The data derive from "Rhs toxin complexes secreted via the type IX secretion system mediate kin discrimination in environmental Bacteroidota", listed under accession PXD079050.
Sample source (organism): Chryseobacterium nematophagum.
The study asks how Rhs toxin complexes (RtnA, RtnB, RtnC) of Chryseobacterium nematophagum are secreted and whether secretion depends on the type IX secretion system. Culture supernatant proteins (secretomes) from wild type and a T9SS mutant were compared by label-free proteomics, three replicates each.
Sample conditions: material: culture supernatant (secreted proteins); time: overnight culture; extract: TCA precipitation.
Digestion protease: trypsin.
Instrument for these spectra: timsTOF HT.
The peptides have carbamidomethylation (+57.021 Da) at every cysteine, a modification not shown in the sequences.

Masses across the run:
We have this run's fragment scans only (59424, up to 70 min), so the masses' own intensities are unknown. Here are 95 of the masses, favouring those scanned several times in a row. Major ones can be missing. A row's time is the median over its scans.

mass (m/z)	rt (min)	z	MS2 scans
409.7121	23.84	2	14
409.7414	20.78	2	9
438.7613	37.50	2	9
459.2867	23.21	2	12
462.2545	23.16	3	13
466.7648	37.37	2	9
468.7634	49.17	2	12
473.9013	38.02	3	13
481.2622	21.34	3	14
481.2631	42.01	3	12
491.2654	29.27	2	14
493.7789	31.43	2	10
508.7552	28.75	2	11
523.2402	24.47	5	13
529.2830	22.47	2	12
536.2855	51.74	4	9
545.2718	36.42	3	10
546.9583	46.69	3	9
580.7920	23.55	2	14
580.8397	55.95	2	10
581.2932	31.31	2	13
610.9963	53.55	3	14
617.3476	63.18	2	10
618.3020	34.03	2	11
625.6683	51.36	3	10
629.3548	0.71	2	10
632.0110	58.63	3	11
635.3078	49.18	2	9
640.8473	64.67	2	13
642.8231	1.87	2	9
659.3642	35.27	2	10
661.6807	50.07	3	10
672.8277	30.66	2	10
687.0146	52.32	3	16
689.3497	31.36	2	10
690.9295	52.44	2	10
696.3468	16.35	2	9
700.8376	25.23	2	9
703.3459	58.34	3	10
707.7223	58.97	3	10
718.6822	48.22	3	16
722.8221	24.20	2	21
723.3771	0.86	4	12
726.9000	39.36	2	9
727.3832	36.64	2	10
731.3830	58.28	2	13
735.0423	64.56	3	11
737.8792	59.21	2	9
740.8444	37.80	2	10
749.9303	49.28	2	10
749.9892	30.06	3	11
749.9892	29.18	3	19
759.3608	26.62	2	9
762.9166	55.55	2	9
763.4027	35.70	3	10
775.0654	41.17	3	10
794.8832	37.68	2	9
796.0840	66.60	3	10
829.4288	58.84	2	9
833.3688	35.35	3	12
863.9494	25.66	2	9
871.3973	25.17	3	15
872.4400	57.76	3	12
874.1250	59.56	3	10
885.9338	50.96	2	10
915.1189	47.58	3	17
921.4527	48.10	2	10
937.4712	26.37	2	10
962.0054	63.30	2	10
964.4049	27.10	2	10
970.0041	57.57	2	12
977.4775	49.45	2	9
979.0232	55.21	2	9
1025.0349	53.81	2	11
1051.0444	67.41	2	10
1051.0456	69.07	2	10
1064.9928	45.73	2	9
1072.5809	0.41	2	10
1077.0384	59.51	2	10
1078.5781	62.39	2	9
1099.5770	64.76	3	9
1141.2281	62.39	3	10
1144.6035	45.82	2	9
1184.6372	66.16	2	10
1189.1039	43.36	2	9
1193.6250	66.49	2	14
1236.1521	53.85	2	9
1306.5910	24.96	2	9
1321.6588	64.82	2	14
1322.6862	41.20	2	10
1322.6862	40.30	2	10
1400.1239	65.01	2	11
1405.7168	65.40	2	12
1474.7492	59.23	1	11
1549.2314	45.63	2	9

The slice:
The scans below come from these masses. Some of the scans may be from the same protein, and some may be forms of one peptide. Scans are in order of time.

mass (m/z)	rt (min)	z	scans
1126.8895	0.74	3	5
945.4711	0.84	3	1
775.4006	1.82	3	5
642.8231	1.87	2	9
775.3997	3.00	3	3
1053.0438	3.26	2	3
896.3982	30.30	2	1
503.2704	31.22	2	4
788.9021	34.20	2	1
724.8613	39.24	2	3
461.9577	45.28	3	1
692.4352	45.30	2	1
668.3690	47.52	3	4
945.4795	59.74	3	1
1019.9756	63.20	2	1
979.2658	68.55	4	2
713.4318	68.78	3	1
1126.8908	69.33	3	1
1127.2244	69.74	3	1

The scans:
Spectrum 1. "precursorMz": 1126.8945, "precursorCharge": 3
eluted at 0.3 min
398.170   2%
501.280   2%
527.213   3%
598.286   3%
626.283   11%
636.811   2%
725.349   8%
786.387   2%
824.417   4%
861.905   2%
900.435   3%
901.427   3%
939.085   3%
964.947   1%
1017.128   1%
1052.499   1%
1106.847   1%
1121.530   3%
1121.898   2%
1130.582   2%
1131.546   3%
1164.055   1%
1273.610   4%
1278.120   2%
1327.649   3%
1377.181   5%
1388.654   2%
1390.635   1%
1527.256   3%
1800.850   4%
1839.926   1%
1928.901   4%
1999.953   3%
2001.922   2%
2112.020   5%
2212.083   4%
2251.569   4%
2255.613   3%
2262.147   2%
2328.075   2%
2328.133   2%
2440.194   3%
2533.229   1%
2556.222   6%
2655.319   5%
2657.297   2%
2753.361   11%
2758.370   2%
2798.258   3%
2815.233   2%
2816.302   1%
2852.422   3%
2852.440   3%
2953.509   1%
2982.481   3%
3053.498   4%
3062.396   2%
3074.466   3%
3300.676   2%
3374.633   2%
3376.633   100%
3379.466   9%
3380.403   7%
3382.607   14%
Leading candidate: YYAEVVVDLDVIAEPMIADPDVNNEDVSKR
Posterior probability: 90%
Alternative assignments: none
From: Bifunctional aconitate hydratase 2/2-methylisocitrate dehydratase (D1632_00965, A0A3M7LES2)
Fragment annotation: [(636.811, "y11++"), (786.387, "y14++ +IAD"), (900.435, "y16++ +PM"), (1928.901, "y17 +E"), (964.947, "y17++"), (1999.953, "y18 +A"), (2212.083, "y20 +VI"), (1164.055, "y21++ +D"), (2440.194, "y22 +L"), (1278.120, "y23++ +D"), (1327.649, "y24++ +V"), (2753.361, "y25 +V"), (1377.181, "y25++"), (2852.440, "y26 +V"), (398.170, "b3 +YYA"), (527.213, "b4 +E"), (626.283, "b5 +V"), (725.349, "b6 +V"), (824.417, "b7 +V"), (598.286, "a5")]

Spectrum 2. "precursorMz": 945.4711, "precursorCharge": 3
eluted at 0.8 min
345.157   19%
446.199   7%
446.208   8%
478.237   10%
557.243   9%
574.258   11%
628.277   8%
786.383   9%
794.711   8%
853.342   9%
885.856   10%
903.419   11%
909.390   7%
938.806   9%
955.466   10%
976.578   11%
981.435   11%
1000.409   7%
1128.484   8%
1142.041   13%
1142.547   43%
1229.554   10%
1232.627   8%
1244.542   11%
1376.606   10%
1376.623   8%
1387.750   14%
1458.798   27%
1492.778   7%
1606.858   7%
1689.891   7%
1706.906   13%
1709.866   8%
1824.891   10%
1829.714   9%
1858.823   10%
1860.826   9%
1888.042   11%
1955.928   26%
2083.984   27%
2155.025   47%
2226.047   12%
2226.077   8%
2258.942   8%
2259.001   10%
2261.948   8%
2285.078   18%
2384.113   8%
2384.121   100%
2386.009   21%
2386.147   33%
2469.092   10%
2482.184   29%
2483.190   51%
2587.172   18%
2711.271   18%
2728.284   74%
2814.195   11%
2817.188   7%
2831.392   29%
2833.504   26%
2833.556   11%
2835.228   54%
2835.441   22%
Leading candidate: IIEVHIGTLPADQAFTFTDWTAEMK
Posterior probability: 90%
Alternative assignments: none
From: Bifunctional aconitate hydratase 2/2-methylisocitrate dehydratase (D1632_00965, A0A3M7LES2)
Fragment annotation: [(478.237, "y4"), (981.435, "y8"), (1128.484, "y9 +F"), (1229.554, "y10 +T"), (1376.623, "y11 +F"), (1858.823, "y16"), (976.578, "b9"), (1387.750, "b13"), (1458.798, "b14 +A"), (1706.906, "b16 +FT"), (2226.047, "y20-NH3"), (1689.891, "b16-NH3")]

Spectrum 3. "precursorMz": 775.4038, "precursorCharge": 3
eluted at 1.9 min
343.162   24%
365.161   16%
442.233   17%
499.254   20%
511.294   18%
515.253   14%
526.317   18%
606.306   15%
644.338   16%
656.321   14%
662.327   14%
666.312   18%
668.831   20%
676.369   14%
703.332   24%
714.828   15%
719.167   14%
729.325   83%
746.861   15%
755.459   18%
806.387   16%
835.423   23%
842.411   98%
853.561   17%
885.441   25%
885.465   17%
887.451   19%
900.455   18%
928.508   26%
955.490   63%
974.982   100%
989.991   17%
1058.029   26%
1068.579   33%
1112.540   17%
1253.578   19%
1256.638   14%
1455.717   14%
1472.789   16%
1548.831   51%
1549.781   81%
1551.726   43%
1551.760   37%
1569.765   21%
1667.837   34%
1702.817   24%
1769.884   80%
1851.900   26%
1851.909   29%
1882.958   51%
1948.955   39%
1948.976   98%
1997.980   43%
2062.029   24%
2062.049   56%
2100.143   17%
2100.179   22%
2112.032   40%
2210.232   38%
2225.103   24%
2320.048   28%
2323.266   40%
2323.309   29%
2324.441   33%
Leading candidate: VLNDITVDEWAIIIGGDSHTR
Posterior probability: 99%
Alternative assignments: none
From: Bifunctional aconitate hydratase 2/2-methylisocitrate dehydratase (D1632_00965, A0A3M7LES2)
Fragment annotation: [(729.325, "y7"), (365.161, "y7++"), (842.411, "y8 +I"), (955.490, "y9 +I"), (1068.579, "y10 +I"), (1569.765, "y14"), (1769.884, "y16 +TV"), (885.441, "y16++"), (1882.958, "y17 +I"), (1997.980, "y18 +D"), (2112.032, "y19 +N"), (2225.103, "y20 +L"), (442.233, "b4"), (1551.760, "y14-H2O"), (343.162, "internal-LND")]

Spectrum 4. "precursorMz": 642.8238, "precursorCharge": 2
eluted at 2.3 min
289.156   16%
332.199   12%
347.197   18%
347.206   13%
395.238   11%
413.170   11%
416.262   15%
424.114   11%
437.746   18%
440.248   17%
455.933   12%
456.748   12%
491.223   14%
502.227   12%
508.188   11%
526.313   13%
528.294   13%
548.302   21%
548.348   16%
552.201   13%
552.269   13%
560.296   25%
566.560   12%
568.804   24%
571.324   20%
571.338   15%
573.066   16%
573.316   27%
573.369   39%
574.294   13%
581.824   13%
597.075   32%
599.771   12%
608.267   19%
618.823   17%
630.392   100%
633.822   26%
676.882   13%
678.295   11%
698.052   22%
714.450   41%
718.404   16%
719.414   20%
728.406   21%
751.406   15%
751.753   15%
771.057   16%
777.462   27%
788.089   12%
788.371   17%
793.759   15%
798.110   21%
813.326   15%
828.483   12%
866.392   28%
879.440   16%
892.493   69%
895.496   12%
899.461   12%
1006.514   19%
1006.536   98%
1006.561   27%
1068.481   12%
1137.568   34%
Leading candidate: FMNDFGLITAR
Posterior probability: 99%
Alternative assignments: none
From: Bifunctional aconitate hydratase 2/2-methylisocitrate dehydratase (D1632_00965, A0A3M7LES2)
Fragment annotation: [(347.206, "y3 +TAR"), (573.369, "y5 +LI"), (630.392, "y6 +G"), (777.462, "y7 +F"), (892.493, "y8 +D"), (1006.536, "y9 +N"), (1137.568, "y10 +M"), (508.188, "b4"), (437.746, "y8-H2O++"), (560.296, "y10-H2O++"), (633.822, "parent-H2O++")]

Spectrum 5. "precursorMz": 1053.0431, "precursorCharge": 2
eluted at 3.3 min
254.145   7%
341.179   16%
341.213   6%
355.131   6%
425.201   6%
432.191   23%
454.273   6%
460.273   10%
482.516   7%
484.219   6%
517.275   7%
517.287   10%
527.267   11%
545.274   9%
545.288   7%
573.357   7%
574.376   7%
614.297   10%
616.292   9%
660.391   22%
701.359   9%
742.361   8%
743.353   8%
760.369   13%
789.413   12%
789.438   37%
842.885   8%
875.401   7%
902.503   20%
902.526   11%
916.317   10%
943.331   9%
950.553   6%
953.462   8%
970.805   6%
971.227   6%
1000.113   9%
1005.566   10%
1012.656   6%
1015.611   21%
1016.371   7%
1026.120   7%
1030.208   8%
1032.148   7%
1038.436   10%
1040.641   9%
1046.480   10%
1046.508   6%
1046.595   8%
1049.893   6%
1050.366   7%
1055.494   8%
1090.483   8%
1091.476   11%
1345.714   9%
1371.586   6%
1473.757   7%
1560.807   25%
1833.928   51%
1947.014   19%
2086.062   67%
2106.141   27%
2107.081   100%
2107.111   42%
Leading candidate: ASICISQDNTLIESLEIAK
Posterior probability: 99%
Alternative assignments: none
From: Bifunctional aconitate hydratase 2/2-methylisocitrate dehydratase (D1632_00965, A0A3M7LES2)
Fragment annotation: [(460.273, "y4"), (573.357, "y5 +L"), (660.391, "y6 +S"), (789.438, "y7 +E"), (902.526, "y8 +I"), (1015.611, "y9 +L"), (1345.714, "y12 +DNT"), (1473.757, "y13 +Q"), (1560.807, "y14 +S"), (1833.928, "y16 +CI"), (1947.014, "y17 +I"), (432.191, "b4"), (545.274, "b5 +I"), (760.369, "b7 +SQ"), (875.401, "b8 +D"), (1090.483, "b10 +NT"), (527.267, "b5-H2O"), (614.297, "b6-H2O"), (742.361, "b7-H2O"), (743.353, "b7-NH3")]

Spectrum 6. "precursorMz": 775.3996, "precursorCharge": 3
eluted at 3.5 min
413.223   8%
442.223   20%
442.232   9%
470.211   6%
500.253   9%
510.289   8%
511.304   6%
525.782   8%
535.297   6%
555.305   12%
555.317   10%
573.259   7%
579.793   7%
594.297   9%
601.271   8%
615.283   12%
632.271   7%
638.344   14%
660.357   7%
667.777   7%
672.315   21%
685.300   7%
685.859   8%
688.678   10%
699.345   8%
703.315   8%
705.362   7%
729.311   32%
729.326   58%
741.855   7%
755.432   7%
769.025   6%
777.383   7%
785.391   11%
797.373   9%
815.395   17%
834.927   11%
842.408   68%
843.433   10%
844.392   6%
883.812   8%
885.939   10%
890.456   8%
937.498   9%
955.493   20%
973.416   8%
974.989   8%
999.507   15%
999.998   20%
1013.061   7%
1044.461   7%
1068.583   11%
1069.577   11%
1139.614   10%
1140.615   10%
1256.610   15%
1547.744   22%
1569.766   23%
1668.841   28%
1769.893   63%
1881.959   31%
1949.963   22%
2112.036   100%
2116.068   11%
Same precursor as scan 3, but 2 min later. The peaks in common include scan 3's b4, y7, y8, y9, y10, y14, y16 and y19.
Leading candidate: VLNDITVDEWAIIIGGDSHTR
Posterior probability: 99%
Alternative assignments: none
From: Bifunctional aconitate hydratase 2/2-methylisocitrate dehydratase (D1632_00965, A0A3M7LES2)
Fragment annotation: [(413.223, "y3 +HTR"), (500.253, "y4 +S"), (615.283, "y5 +D"), (672.315, "y6 +G"), (729.326, "y7 +G"), (842.408, "y8 +I"), (955.493, "y9 +I"), (1068.583, "y10 +I"), (1139.614, "y11 +A"), (1569.766, "y14 +DEW"), (785.391, "y14++"), (1668.841, "y15 +V"), (834.927, "y15++"), (1769.893, "y16 +T"), (2112.036, "y19 +NDI"), (442.232, "b4"), (555.317, "b5 +I"), (755.432, "b7 +TV"), (999.507, "b9 +DE"), (1256.610, "b11 +WA"), (937.498, "y9-H2O"), (525.782, "y10-H2O++"), (638.344, "b6-H2O"), (1069.577, "y10 isotope"), (1140.615, "y11 isotope")]

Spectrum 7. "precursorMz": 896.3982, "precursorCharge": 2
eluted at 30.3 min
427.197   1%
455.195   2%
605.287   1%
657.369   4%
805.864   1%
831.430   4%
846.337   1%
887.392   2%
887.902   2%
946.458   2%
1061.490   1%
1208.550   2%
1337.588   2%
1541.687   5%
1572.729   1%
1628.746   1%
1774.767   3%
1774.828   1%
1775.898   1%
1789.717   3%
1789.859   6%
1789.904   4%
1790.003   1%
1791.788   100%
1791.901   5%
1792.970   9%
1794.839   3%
Leading candidate: YSGFEFDDSSPKGEAR
Posterior probability: 99%
Alternative assignments: none
From: Bifunctional aconitate hydratase 2/2-methylisocitrate dehydratase (D1632_00965, A0A3M7LES2)
Fragment annotation: [(657.369, "y6"), (831.430, "y8 +SS"), (946.458, "y9 +D"), (1061.490, "y10 +D"), (1208.550, "y11 +F"), (1337.588, "y12 +E"), (1541.687, "y14 +GF"), (1628.746, "y15 +S"), (455.195, "b4"), (846.337, "b7 +EFD"), (805.864, "y15-H2O++"), (427.197, "a4"), (887.392, "parent-H2O++"), (1791.788, "parent")]

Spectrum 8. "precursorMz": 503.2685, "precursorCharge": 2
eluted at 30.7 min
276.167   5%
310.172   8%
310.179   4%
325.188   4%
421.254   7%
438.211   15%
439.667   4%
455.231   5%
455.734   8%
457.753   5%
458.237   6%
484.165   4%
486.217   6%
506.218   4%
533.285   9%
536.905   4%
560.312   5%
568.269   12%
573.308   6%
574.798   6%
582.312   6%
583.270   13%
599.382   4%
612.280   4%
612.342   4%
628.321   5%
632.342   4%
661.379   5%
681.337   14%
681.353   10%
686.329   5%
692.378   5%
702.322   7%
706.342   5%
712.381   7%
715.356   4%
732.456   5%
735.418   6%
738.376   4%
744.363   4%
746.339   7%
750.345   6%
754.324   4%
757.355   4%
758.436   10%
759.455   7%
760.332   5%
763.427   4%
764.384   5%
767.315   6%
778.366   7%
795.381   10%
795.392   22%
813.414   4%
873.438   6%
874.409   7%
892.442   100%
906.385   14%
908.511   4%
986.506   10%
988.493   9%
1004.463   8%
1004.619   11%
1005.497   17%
Leading candidate: IPNIEEYK
Posterior probability: 98%
Alternative assignments: none
From: Bifunctional aconitate hydratase 2/2-methylisocitrate dehydratase (D1632_00965, A0A3M7LES2)
Fragment annotation: [(310.179, "y2 +YK"), (568.269, "y4 +EE"), (681.353, "y5 +I"), (795.392, "y6 +N"), (892.442, "y7 +P"), (325.188, "b3 +IPN"), (778.366, "y6-NH3"), (438.211, "y7-NH3++"), (421.254, "b4-NH3"), (746.339, "internal-PNIEEY")]

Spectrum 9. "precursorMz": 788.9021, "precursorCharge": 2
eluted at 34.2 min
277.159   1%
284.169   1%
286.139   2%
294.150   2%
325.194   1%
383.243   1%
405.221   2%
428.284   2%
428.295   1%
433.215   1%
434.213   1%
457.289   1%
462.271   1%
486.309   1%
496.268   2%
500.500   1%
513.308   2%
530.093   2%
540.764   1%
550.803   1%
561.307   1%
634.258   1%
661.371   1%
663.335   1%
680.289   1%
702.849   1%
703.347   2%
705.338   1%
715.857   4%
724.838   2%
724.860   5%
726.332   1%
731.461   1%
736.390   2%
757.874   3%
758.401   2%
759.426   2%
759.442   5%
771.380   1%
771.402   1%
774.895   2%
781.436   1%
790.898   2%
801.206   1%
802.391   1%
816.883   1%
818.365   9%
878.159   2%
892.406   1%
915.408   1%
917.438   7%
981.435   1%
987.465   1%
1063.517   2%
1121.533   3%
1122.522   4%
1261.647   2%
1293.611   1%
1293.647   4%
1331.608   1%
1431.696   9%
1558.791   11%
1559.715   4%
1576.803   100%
Leading candidate: KVDLGFVGSCMVHK
Posterior probability: 99%
Alternative assignments: none
From: Bifunctional aconitate hydratase 2/2-methylisocitrate dehydratase (D1632_00965, A0A3M7LES2)
Fragment annotation: [(284.169, "y2 +HK"), (383.243, "y3 +V"), (818.365, "y7"), (917.438, "y8 +V"), (1121.533, "y10 +GF"), (724.860, "y13++ +VDL"), (513.308, "b5"), (759.442, "b7 +FV"), (1063.517, "b10 +GSC"), (1293.647, "b12 +MV"), (715.857, "b13++ +H"), (1331.608, "y12-H2O"), (1431.696, "y13-NH3"), (325.194, "b3-H2O"), (496.268, "b5-NH3"), (1576.803, "parent"), (286.139, "internal-DLG")]

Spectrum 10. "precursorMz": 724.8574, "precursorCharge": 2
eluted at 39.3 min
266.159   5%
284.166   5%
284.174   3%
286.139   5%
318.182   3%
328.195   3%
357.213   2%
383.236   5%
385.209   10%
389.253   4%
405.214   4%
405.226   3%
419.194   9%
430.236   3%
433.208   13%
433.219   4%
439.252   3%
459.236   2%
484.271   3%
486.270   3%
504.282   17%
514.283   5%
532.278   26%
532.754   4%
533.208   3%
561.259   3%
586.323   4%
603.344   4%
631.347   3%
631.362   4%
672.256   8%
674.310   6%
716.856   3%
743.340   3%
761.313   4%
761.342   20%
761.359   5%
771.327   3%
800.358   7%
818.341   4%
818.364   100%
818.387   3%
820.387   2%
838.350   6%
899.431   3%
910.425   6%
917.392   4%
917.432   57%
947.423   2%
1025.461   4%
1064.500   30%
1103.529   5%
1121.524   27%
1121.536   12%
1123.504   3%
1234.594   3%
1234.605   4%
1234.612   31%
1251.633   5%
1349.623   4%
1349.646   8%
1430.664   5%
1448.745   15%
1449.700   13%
Against scan 9, the neutral mass is about 128.09 Da lighter. Recurring here: scan 9's y2, y3, y7, y8 and y10. Shifted by that mass: that scan's b5 to 385.209 (b4 here), b7 to 631.347 (b6 here).
Leading candidate: VDLGFVGSCMVHK
Posterior probability: 99%
Alternative assignments: none
From: Bifunctional aconitate hydratase 2/2-methylisocitrate dehydratase (D1632_00965, A0A3M7LES2)
Fragment annotation: [(284.174, "y2 +HK"), (383.236, "y3 +V"), (514.283, "y4 +M"), (674.310, "y5 +C"), (761.342, "y6 +S"), (818.364, "y7 +G"), (917.432, "y8 +V"), (1064.500, "y9 +F"), (532.754, "y9++"), (1121.524, "y10 +G"), (561.259, "y10++"), (1234.605, "y11 +L"), (1349.623, "y12 +D"), (385.209, "b4"), (532.278, "b5 +F"), (631.347, "b6 +V"), (266.159, "y2-H2O"), (743.340, "y6-H2O"), (800.358, "y7-H2O"), (899.431, "y8-H2O"), (1103.529, "y10-H2O"), (357.213, "a4"), (504.282, "a5"), (286.139, "internal-DLG"), (318.182, "internal-LGF"), (433.208, "internal-DLGF")]

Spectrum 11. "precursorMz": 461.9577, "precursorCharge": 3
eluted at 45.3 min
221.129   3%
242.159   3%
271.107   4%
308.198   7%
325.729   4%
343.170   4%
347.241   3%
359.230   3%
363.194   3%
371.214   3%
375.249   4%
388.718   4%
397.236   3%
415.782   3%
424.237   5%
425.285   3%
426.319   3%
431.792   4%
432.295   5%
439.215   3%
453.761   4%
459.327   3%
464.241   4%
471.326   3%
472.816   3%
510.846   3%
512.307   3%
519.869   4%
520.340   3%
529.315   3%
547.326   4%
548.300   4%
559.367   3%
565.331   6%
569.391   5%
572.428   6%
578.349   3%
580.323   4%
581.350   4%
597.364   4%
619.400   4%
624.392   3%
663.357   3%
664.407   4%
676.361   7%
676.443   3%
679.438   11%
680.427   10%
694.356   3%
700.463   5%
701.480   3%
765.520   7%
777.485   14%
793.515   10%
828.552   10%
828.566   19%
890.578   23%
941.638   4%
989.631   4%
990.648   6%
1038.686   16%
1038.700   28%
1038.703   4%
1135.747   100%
Leading candidate: FTPPIKELVLVK
Posterior probability: 90%
Alternative assignments: none
From: Bifunctional aconitate hydratase 2/2-methylisocitrate dehydratase (D1632_00965, A0A3M7LES2)
Fragment annotation: [(700.463, "y6"), (828.552, "y7 +K"), (941.638, "y8 +I"), (471.326, "y8++"), (1038.686, "y9 +P"), (1135.747, "y10 +P"), (510.846, "y9-H2O++"), (559.367, "y10-H2O++"), (221.129, "a2"), (308.198, "internal-PPI"), (565.331, "internal-PPIKE")]

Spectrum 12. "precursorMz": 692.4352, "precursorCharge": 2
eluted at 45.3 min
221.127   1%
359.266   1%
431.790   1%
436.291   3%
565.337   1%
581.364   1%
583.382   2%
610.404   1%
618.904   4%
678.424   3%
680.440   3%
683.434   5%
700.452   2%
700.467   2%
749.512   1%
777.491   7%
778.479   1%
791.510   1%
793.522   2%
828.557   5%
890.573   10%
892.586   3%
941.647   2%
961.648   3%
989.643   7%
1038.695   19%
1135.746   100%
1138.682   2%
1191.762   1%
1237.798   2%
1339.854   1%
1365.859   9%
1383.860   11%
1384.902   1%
The same neutral mass as scan 11, at another charge and at about the same time. Shared peaks include scan 11's y6, y7, y8, y9 and y10.
Leading candidate: FTPPIKELVLVK
Posterior probability: 99%
Alternative assignments: none
From: Bifunctional aconitate hydratase 2/2-methylisocitrate dehydratase (D1632_00965, A0A3M7LES2)
Fragment annotation: [(359.266, "y3 +LVK"), (700.467, "y6 +ELV"), (828.557, "y7 +K"), (941.647, "y8 +I"), (1038.695, "y9 +P"), (1135.746, "y10 +P"), (618.904, "y11++ +T"), (1138.682, "b10"), (221.127, "a2"), (683.434, "parent-H2O++"), (1383.860, "parent"), (436.291, "internal-PPIK"), (565.337, "internal-PPIKE"), (581.364, "internal-PIKEL"), (678.424, "internal-PPIKEL"), (680.440, "internal-PIKELV")]

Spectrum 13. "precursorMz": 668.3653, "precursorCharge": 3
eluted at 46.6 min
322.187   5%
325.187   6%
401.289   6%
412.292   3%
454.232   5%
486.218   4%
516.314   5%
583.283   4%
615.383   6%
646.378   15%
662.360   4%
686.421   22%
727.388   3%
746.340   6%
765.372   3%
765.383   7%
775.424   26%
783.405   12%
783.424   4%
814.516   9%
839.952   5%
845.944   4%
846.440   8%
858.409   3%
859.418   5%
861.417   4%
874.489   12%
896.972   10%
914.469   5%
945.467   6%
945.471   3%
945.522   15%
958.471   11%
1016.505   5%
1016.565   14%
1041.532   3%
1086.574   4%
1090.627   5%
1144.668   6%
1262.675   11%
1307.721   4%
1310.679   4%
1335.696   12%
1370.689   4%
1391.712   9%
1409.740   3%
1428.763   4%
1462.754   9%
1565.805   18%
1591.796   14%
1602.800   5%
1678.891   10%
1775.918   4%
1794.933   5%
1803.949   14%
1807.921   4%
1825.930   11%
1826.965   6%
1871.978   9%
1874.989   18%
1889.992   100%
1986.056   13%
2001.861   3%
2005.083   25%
Relative to scan 8, the neutral mass is about 997.55 Da heavier. Recurring here: scan 8's b3. Shifted by that mass: scan 8's y2 to 1307.721 (y12 here), y4 to 1565.805 (y14 here), y5 to 1678.891 (y15 here), y7 to 1889.992 (y17 here).
Leading candidate: IPNIEEYKAAVEGIDLTK
Posterior probability: 99%
Alternative assignments: none
From: Bifunctional aconitate hydratase 2/2-methylisocitrate dehydratase (D1632_00965, A0A3M7LES2)
Fragment annotation: [(646.378, "y6"), (775.424, "y7 +E"), (874.489, "y8 +V"), (945.522, "y9 +A"), (1016.565, "y10 +A"), (1144.668, "y11 +K"), (1307.721, "y12 +Y"), (1565.805, "y14 +EE"), (783.405, "y14++"), (1678.891, "y15 +I"), (839.952, "y15++"), (896.972, "y16++ +N"), (1889.992, "y17 +P"), (325.187, "b3 +IPN"), (859.418, "b7"), (1775.918, "y16-NH3"), (1871.978, "y17-H2O"), (1041.532, "b9-NH3"), (662.360, "parent-H2O+++"), (454.232, "internal-PNIE"), (486.218, "internal-NIEE"), (746.340, "internal-PNIEEY")]

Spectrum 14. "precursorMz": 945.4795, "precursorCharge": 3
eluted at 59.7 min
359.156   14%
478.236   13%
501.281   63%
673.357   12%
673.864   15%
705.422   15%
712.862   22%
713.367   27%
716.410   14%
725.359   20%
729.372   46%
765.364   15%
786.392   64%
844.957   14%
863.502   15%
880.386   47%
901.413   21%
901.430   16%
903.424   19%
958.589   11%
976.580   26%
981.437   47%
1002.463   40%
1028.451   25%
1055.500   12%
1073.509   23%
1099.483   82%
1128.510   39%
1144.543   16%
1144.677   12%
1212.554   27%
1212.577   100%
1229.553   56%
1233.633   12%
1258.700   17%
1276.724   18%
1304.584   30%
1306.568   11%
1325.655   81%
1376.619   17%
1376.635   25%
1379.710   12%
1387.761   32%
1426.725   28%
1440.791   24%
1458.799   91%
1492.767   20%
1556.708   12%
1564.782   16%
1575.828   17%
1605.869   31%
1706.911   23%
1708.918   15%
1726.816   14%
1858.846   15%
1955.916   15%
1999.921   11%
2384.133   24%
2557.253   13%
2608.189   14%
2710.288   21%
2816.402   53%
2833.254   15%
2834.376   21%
Same precursor as scan 2, but 59 min later. Shared peaks include that scan's b13, b14, b16, y4, y8, y10, y11 and y16.
Leading candidate: IIEVHIGTLPADQAFTFTDWTAEMK
Posterior probability: 99%
Alternative assignments: none
From: Bifunctional aconitate hydratase 2/2-methylisocitrate dehydratase (D1632_00965, A0A3M7LES2)
Fragment annotation: [(478.236, "y4"), (765.364, "y6 +WT"), (880.386, "y7 +D"), (981.437, "y8 +T"), (1128.510, "y9 +F"), (1229.553, "y10 +T"), (1376.619, "y11 +F"), (1858.846, "y16"), (705.422, "b6"), (863.502, "b8 +GT"), (976.580, "b9 +L"), (1144.677, "b11 +PA"), (1387.761, "b13 +DQ"), (1458.799, "b14 +A"), (1605.869, "b15 +F"), (1706.911, "b16 +T"), (2557.253, "b23"), (958.589, "b9-H2O"), (1440.791, "b14-H2O"), (844.957, "b16-H2O++")]

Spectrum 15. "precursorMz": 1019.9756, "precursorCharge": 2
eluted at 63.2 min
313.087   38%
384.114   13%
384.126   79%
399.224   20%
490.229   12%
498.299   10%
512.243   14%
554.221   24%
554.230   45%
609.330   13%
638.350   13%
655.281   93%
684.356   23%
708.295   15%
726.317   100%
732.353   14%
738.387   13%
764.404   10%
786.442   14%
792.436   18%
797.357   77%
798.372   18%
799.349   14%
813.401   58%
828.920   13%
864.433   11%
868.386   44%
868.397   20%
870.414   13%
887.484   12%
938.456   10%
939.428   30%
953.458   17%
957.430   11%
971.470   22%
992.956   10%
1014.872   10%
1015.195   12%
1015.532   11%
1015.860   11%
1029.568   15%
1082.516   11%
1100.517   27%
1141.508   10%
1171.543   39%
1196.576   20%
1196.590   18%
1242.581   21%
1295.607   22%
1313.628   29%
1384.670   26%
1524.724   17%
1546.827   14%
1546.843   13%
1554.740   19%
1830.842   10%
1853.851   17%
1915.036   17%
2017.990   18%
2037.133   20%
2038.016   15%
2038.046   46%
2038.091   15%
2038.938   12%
Leading candidate: no peptide assigned

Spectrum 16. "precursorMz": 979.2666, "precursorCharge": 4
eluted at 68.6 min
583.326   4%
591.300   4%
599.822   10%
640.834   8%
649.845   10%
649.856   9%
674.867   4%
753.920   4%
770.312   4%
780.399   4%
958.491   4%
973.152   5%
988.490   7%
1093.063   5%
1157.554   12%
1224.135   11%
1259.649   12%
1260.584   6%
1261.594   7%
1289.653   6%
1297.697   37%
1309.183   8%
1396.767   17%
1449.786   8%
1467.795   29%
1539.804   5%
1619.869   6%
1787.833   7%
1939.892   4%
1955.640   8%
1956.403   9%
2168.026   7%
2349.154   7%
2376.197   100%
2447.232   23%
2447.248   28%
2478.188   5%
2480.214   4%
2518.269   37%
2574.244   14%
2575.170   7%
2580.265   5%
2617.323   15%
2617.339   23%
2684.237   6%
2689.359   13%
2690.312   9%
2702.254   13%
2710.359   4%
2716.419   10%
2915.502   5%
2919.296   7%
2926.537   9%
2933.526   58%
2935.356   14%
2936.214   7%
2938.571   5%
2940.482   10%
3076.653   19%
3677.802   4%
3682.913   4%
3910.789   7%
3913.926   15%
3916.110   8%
Leading candidate: QNGKVEFNAPLVVAAPTYNIIDELKAEGDWELLEK
Posterior probability: 60%
Alternative assignments: none
From: Bifunctional aconitate hydratase 2/2-methylisocitrate dehydratase (D1632_00965, A0A3M7LES2), if the peptide is right
Fragment annotation: [(780.399, "y13++"), (2376.197, "y20"), (2447.232, "y21 +A"), (1224.135, "y21++"), (2518.269, "y22 +A"), (1259.649, "y22++"), (2617.339, "y23 +V"), (1309.183, "y23++"), (2716.419, "y24 +V"), (2926.537, "y26 +PL"), (988.490, "b9"), (599.822, "b11++ +PL"), (1297.697, "b12 +V"), (1396.767, "b13 +V"), (1467.795, "b14 +A"), (591.300, "b11-NH3++"), (640.834, "b12-NH3++"), (1449.786, "b14-H2O")]

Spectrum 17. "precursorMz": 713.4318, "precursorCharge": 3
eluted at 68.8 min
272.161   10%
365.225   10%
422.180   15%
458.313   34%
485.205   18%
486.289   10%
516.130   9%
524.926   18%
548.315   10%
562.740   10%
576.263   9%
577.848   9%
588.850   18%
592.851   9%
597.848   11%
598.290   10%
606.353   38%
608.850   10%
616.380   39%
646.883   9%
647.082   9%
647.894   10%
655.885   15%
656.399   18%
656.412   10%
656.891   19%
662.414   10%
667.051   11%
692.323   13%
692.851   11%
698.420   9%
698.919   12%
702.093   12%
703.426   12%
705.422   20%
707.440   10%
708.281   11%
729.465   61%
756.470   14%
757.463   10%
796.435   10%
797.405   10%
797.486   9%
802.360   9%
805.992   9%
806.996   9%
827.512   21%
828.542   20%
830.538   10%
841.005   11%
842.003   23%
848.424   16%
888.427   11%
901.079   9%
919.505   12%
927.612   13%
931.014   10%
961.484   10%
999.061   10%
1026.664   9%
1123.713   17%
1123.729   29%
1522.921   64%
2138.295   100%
Leading candidate: KKGESLLASTPVVVLSAIIGR
Posterior probability: 90%
Alternative assignments: none
From: Bifunctional aconitate hydratase 2/2-methylisocitrate dehydratase (D1632_00965, A0A3M7LES2)
Fragment annotation: [(458.313, "y4"), (616.380, "y6 +SA"), (729.465, "y7 +L"), (828.542, "y8 +V"), (927.612, "y9 +V"), (1026.664, "y10 +V"), (1123.713, "y11 +P"), (656.399, "y13++ +ST"), (756.470, "b7"), (827.512, "b8 +A"), (606.353, "b12++"), (655.885, "b13++ +V"), (705.422, "b14++ +V"), (1522.921, "b15 +L"), (841.005, "b17++ +SA"), (647.894, "y13-NH3++"), (548.315, "b11-NH3++"), (597.848, "b12-NH3++"), (646.883, "b13-H2O++"), (707.440, "parent-H2O+++"), (2138.295, "parent"), (272.161, "internal-LAS")]

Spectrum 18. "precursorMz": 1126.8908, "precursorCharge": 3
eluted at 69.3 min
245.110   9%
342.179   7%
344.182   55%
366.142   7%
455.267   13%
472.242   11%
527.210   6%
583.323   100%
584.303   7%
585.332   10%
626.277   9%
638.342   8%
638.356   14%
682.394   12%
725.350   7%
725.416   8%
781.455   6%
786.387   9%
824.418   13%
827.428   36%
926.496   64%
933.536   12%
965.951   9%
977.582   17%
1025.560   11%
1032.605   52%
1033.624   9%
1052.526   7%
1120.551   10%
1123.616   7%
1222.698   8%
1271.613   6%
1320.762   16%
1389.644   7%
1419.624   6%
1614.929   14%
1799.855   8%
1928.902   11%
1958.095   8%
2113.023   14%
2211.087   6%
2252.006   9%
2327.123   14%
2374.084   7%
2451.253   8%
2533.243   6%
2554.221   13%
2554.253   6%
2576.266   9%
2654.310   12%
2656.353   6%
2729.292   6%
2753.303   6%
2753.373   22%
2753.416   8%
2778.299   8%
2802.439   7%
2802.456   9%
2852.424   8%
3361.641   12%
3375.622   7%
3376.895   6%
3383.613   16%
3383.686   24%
The same precursor as scan 1, but 69 min later. Recurring here: scan 1's b4, b5, b6, b7, y14++, y17, y25 and y26.
Leading candidate: YYAEVVVDLDVIAEPMIADPDVNNEDVSKR
Posterior probability: 90%
Alternative assignments: none
From: Bifunctional aconitate hydratase 2/2-methylisocitrate dehydratase (D1632_00965, A0A3M7LES2)
Fragment annotation: [(786.387, "y14++"), (1799.855, "y16 +PM"), (1928.902, "y17 +E"), (2113.023, "y19 +IA"), (2327.123, "y21 +DV"), (2654.310, "y24 +VDL"), (2753.373, "y25 +V"), (2852.424, "y26 +V"), (527.210, "b4"), (626.277, "b5 +V"), (725.350, "b6 +V"), (824.418, "b7 +V"), (1052.526, "b9 +DL")]

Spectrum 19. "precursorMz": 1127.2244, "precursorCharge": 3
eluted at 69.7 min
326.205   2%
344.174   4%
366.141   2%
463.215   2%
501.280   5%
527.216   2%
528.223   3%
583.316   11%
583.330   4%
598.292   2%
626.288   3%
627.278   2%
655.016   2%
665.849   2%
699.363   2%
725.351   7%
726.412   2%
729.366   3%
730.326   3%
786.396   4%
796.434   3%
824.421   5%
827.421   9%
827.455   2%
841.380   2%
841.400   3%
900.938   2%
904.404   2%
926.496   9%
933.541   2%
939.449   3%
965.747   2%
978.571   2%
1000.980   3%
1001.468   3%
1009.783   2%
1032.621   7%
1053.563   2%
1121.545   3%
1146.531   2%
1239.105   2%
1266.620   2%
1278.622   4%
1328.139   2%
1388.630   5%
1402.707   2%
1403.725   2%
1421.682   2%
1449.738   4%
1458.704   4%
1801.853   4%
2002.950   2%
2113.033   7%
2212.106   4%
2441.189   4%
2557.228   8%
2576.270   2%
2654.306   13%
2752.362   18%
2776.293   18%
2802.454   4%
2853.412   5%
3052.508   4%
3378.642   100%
Leading candidate: YYAEVVVDLDVIAEPMIADPDVNN[+0.9840]EDVSKR
Posterior probability: 45%
Alternative assignments: YYAEVVVDLDVIAEPMIADPDVN[+0.9840]NEDVSKR (35%)
The site of the modification is ambiguous.
From: Bifunctional aconitate hydratase 2/2-methylisocitrate dehydratase (D1632_00965, A0A3M7LES2), if the peptide is right
Fragment annotation under the best match: [(1388.630, "y12"), (730.326, "y13++ +A"), (900.938, "y16++ +PMI"), (1000.980, "y18++ +AE"), (2441.189, "y22"), (1278.622, "y23++ +D"), (1328.139, "y24++ +V"), (2853.412, "y26 +VV"), (527.216, "b4"), (626.288, "b5 +V"), (725.351, "b6 +V"), (824.421, "b7 +V"), (939.449, "b8 +D"), (1266.620, "b11 +LDV"), (2776.293, "b25"), (598.292, "a5"), (1121.545, "parent-NH3+++")]

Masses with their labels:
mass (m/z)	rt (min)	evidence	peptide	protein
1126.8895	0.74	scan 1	YYAEVVVDLDVIAEPMIADPDVNNEDVSKR	Bifunctional aconitate hydratase 2/2-methylisocitrate dehydratase (A0A3M7LES2)
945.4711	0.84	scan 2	IIEVHIGTLPADQAFTFTDWTAEMK	Bifunctional aconitate hydratase 2/2-methylisocitrate dehydratase (A0A3M7LES2)
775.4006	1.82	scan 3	VLNDITVDEWAIIIGGDSHTR	Bifunctional aconitate hydratase 2/2-methylisocitrate dehydratase (A0A3M7LES2)
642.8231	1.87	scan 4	FMNDFGLITAR	Bifunctional aconitate hydratase 2/2-methylisocitrate dehydratase (A0A3M7LES2)
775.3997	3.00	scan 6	VLNDITVDEWAIIIGGDSHTR	Bifunctional aconitate hydratase 2/2-methylisocitrate dehydratase (A0A3M7LES2)
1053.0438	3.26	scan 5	ASICISQDNTLIESLEIAK	Bifunctional aconitate hydratase 2/2-methylisocitrate dehydratase (A0A3M7LES2)
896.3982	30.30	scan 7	YSGFEFDDSSPKGEAR	Bifunctional aconitate hydratase 2/2-methylisocitrate dehydratase (A0A3M7LES2)
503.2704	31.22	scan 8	IPNIEEYK	Bifunctional aconitate hydratase 2/2-methylisocitrate dehydratase (A0A3M7LES2)
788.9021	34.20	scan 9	KVDLGFVGSCMVHK	Bifunctional aconitate hydratase 2/2-methylisocitrate dehydratase (A0A3M7LES2)
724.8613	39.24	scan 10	VDLGFVGSCMVHK	Bifunctional aconitate hydratase 2/2-methylisocitrate dehydratase (A0A3M7LES2)
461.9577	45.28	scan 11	FTPPIKELVLVK	Bifunctional aconitate hydratase 2/2-methylisocitrate dehydratase (A0A3M7LES2)
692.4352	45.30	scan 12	FTPPIKELVLVK	Bifunctional aconitate hydratase 2/2-methylisocitrate dehydratase (A0A3M7LES2)
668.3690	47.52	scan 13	IPNIEEYKAAVEGIDLTK	Bifunctional aconitate hydratase 2/2-methylisocitrate dehydratase (A0A3M7LES2)
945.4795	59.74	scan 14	IIEVHIGTLPADQAFTFTDWTAEMK	Bifunctional aconitate hydratase 2/2-methylisocitrate dehydratase (A0A3M7LES2)
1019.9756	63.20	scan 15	unlabelled	-
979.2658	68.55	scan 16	QNGKVEFNAPLVVAAPTYNIIDELKAEGDWELLEK (uncertain)	Bifunctional aconitate hydratase 2/2-methylisocitrate dehydratase (A0A3M7LES2), if the peptide is right
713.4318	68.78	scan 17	KKGESLLASTPVVVLSAIIGR	Bifunctional aconitate hydratase 2/2-methylisocitrate dehydratase (A0A3M7LES2)
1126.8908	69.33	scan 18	YYAEVVVDLDVIAEPMIADPDVNNEDVSKR	Bifunctional aconitate hydratase 2/2-methylisocitrate dehydratase (A0A3M7LES2)
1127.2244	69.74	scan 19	YYAEVVVDLDVIAEPMIADPDVNN[+0.9840]EDVSKR (only a guess)	Bifunctional aconitate hydratase 2/2-methylisocitrate dehydratase (A0A3M7LES2), if the peptide is right

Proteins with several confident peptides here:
- Scans 1, 2, 3, 4, 5, 6, 7, 8, 9, 10, 11, 12, 13, 14, 17 and 18: 12 peptides of Bifunctional aconitate hydratase 2/2-methylisocitrate dehydratase (D1632_00965, A0A3M7LES2). These scans cover residues 492-502, 518-538, 608-632, 635-653, 701-730, 747-760, 811-826 and 875-925 of its 925 residues. Scans 16 and 19 may belong here too.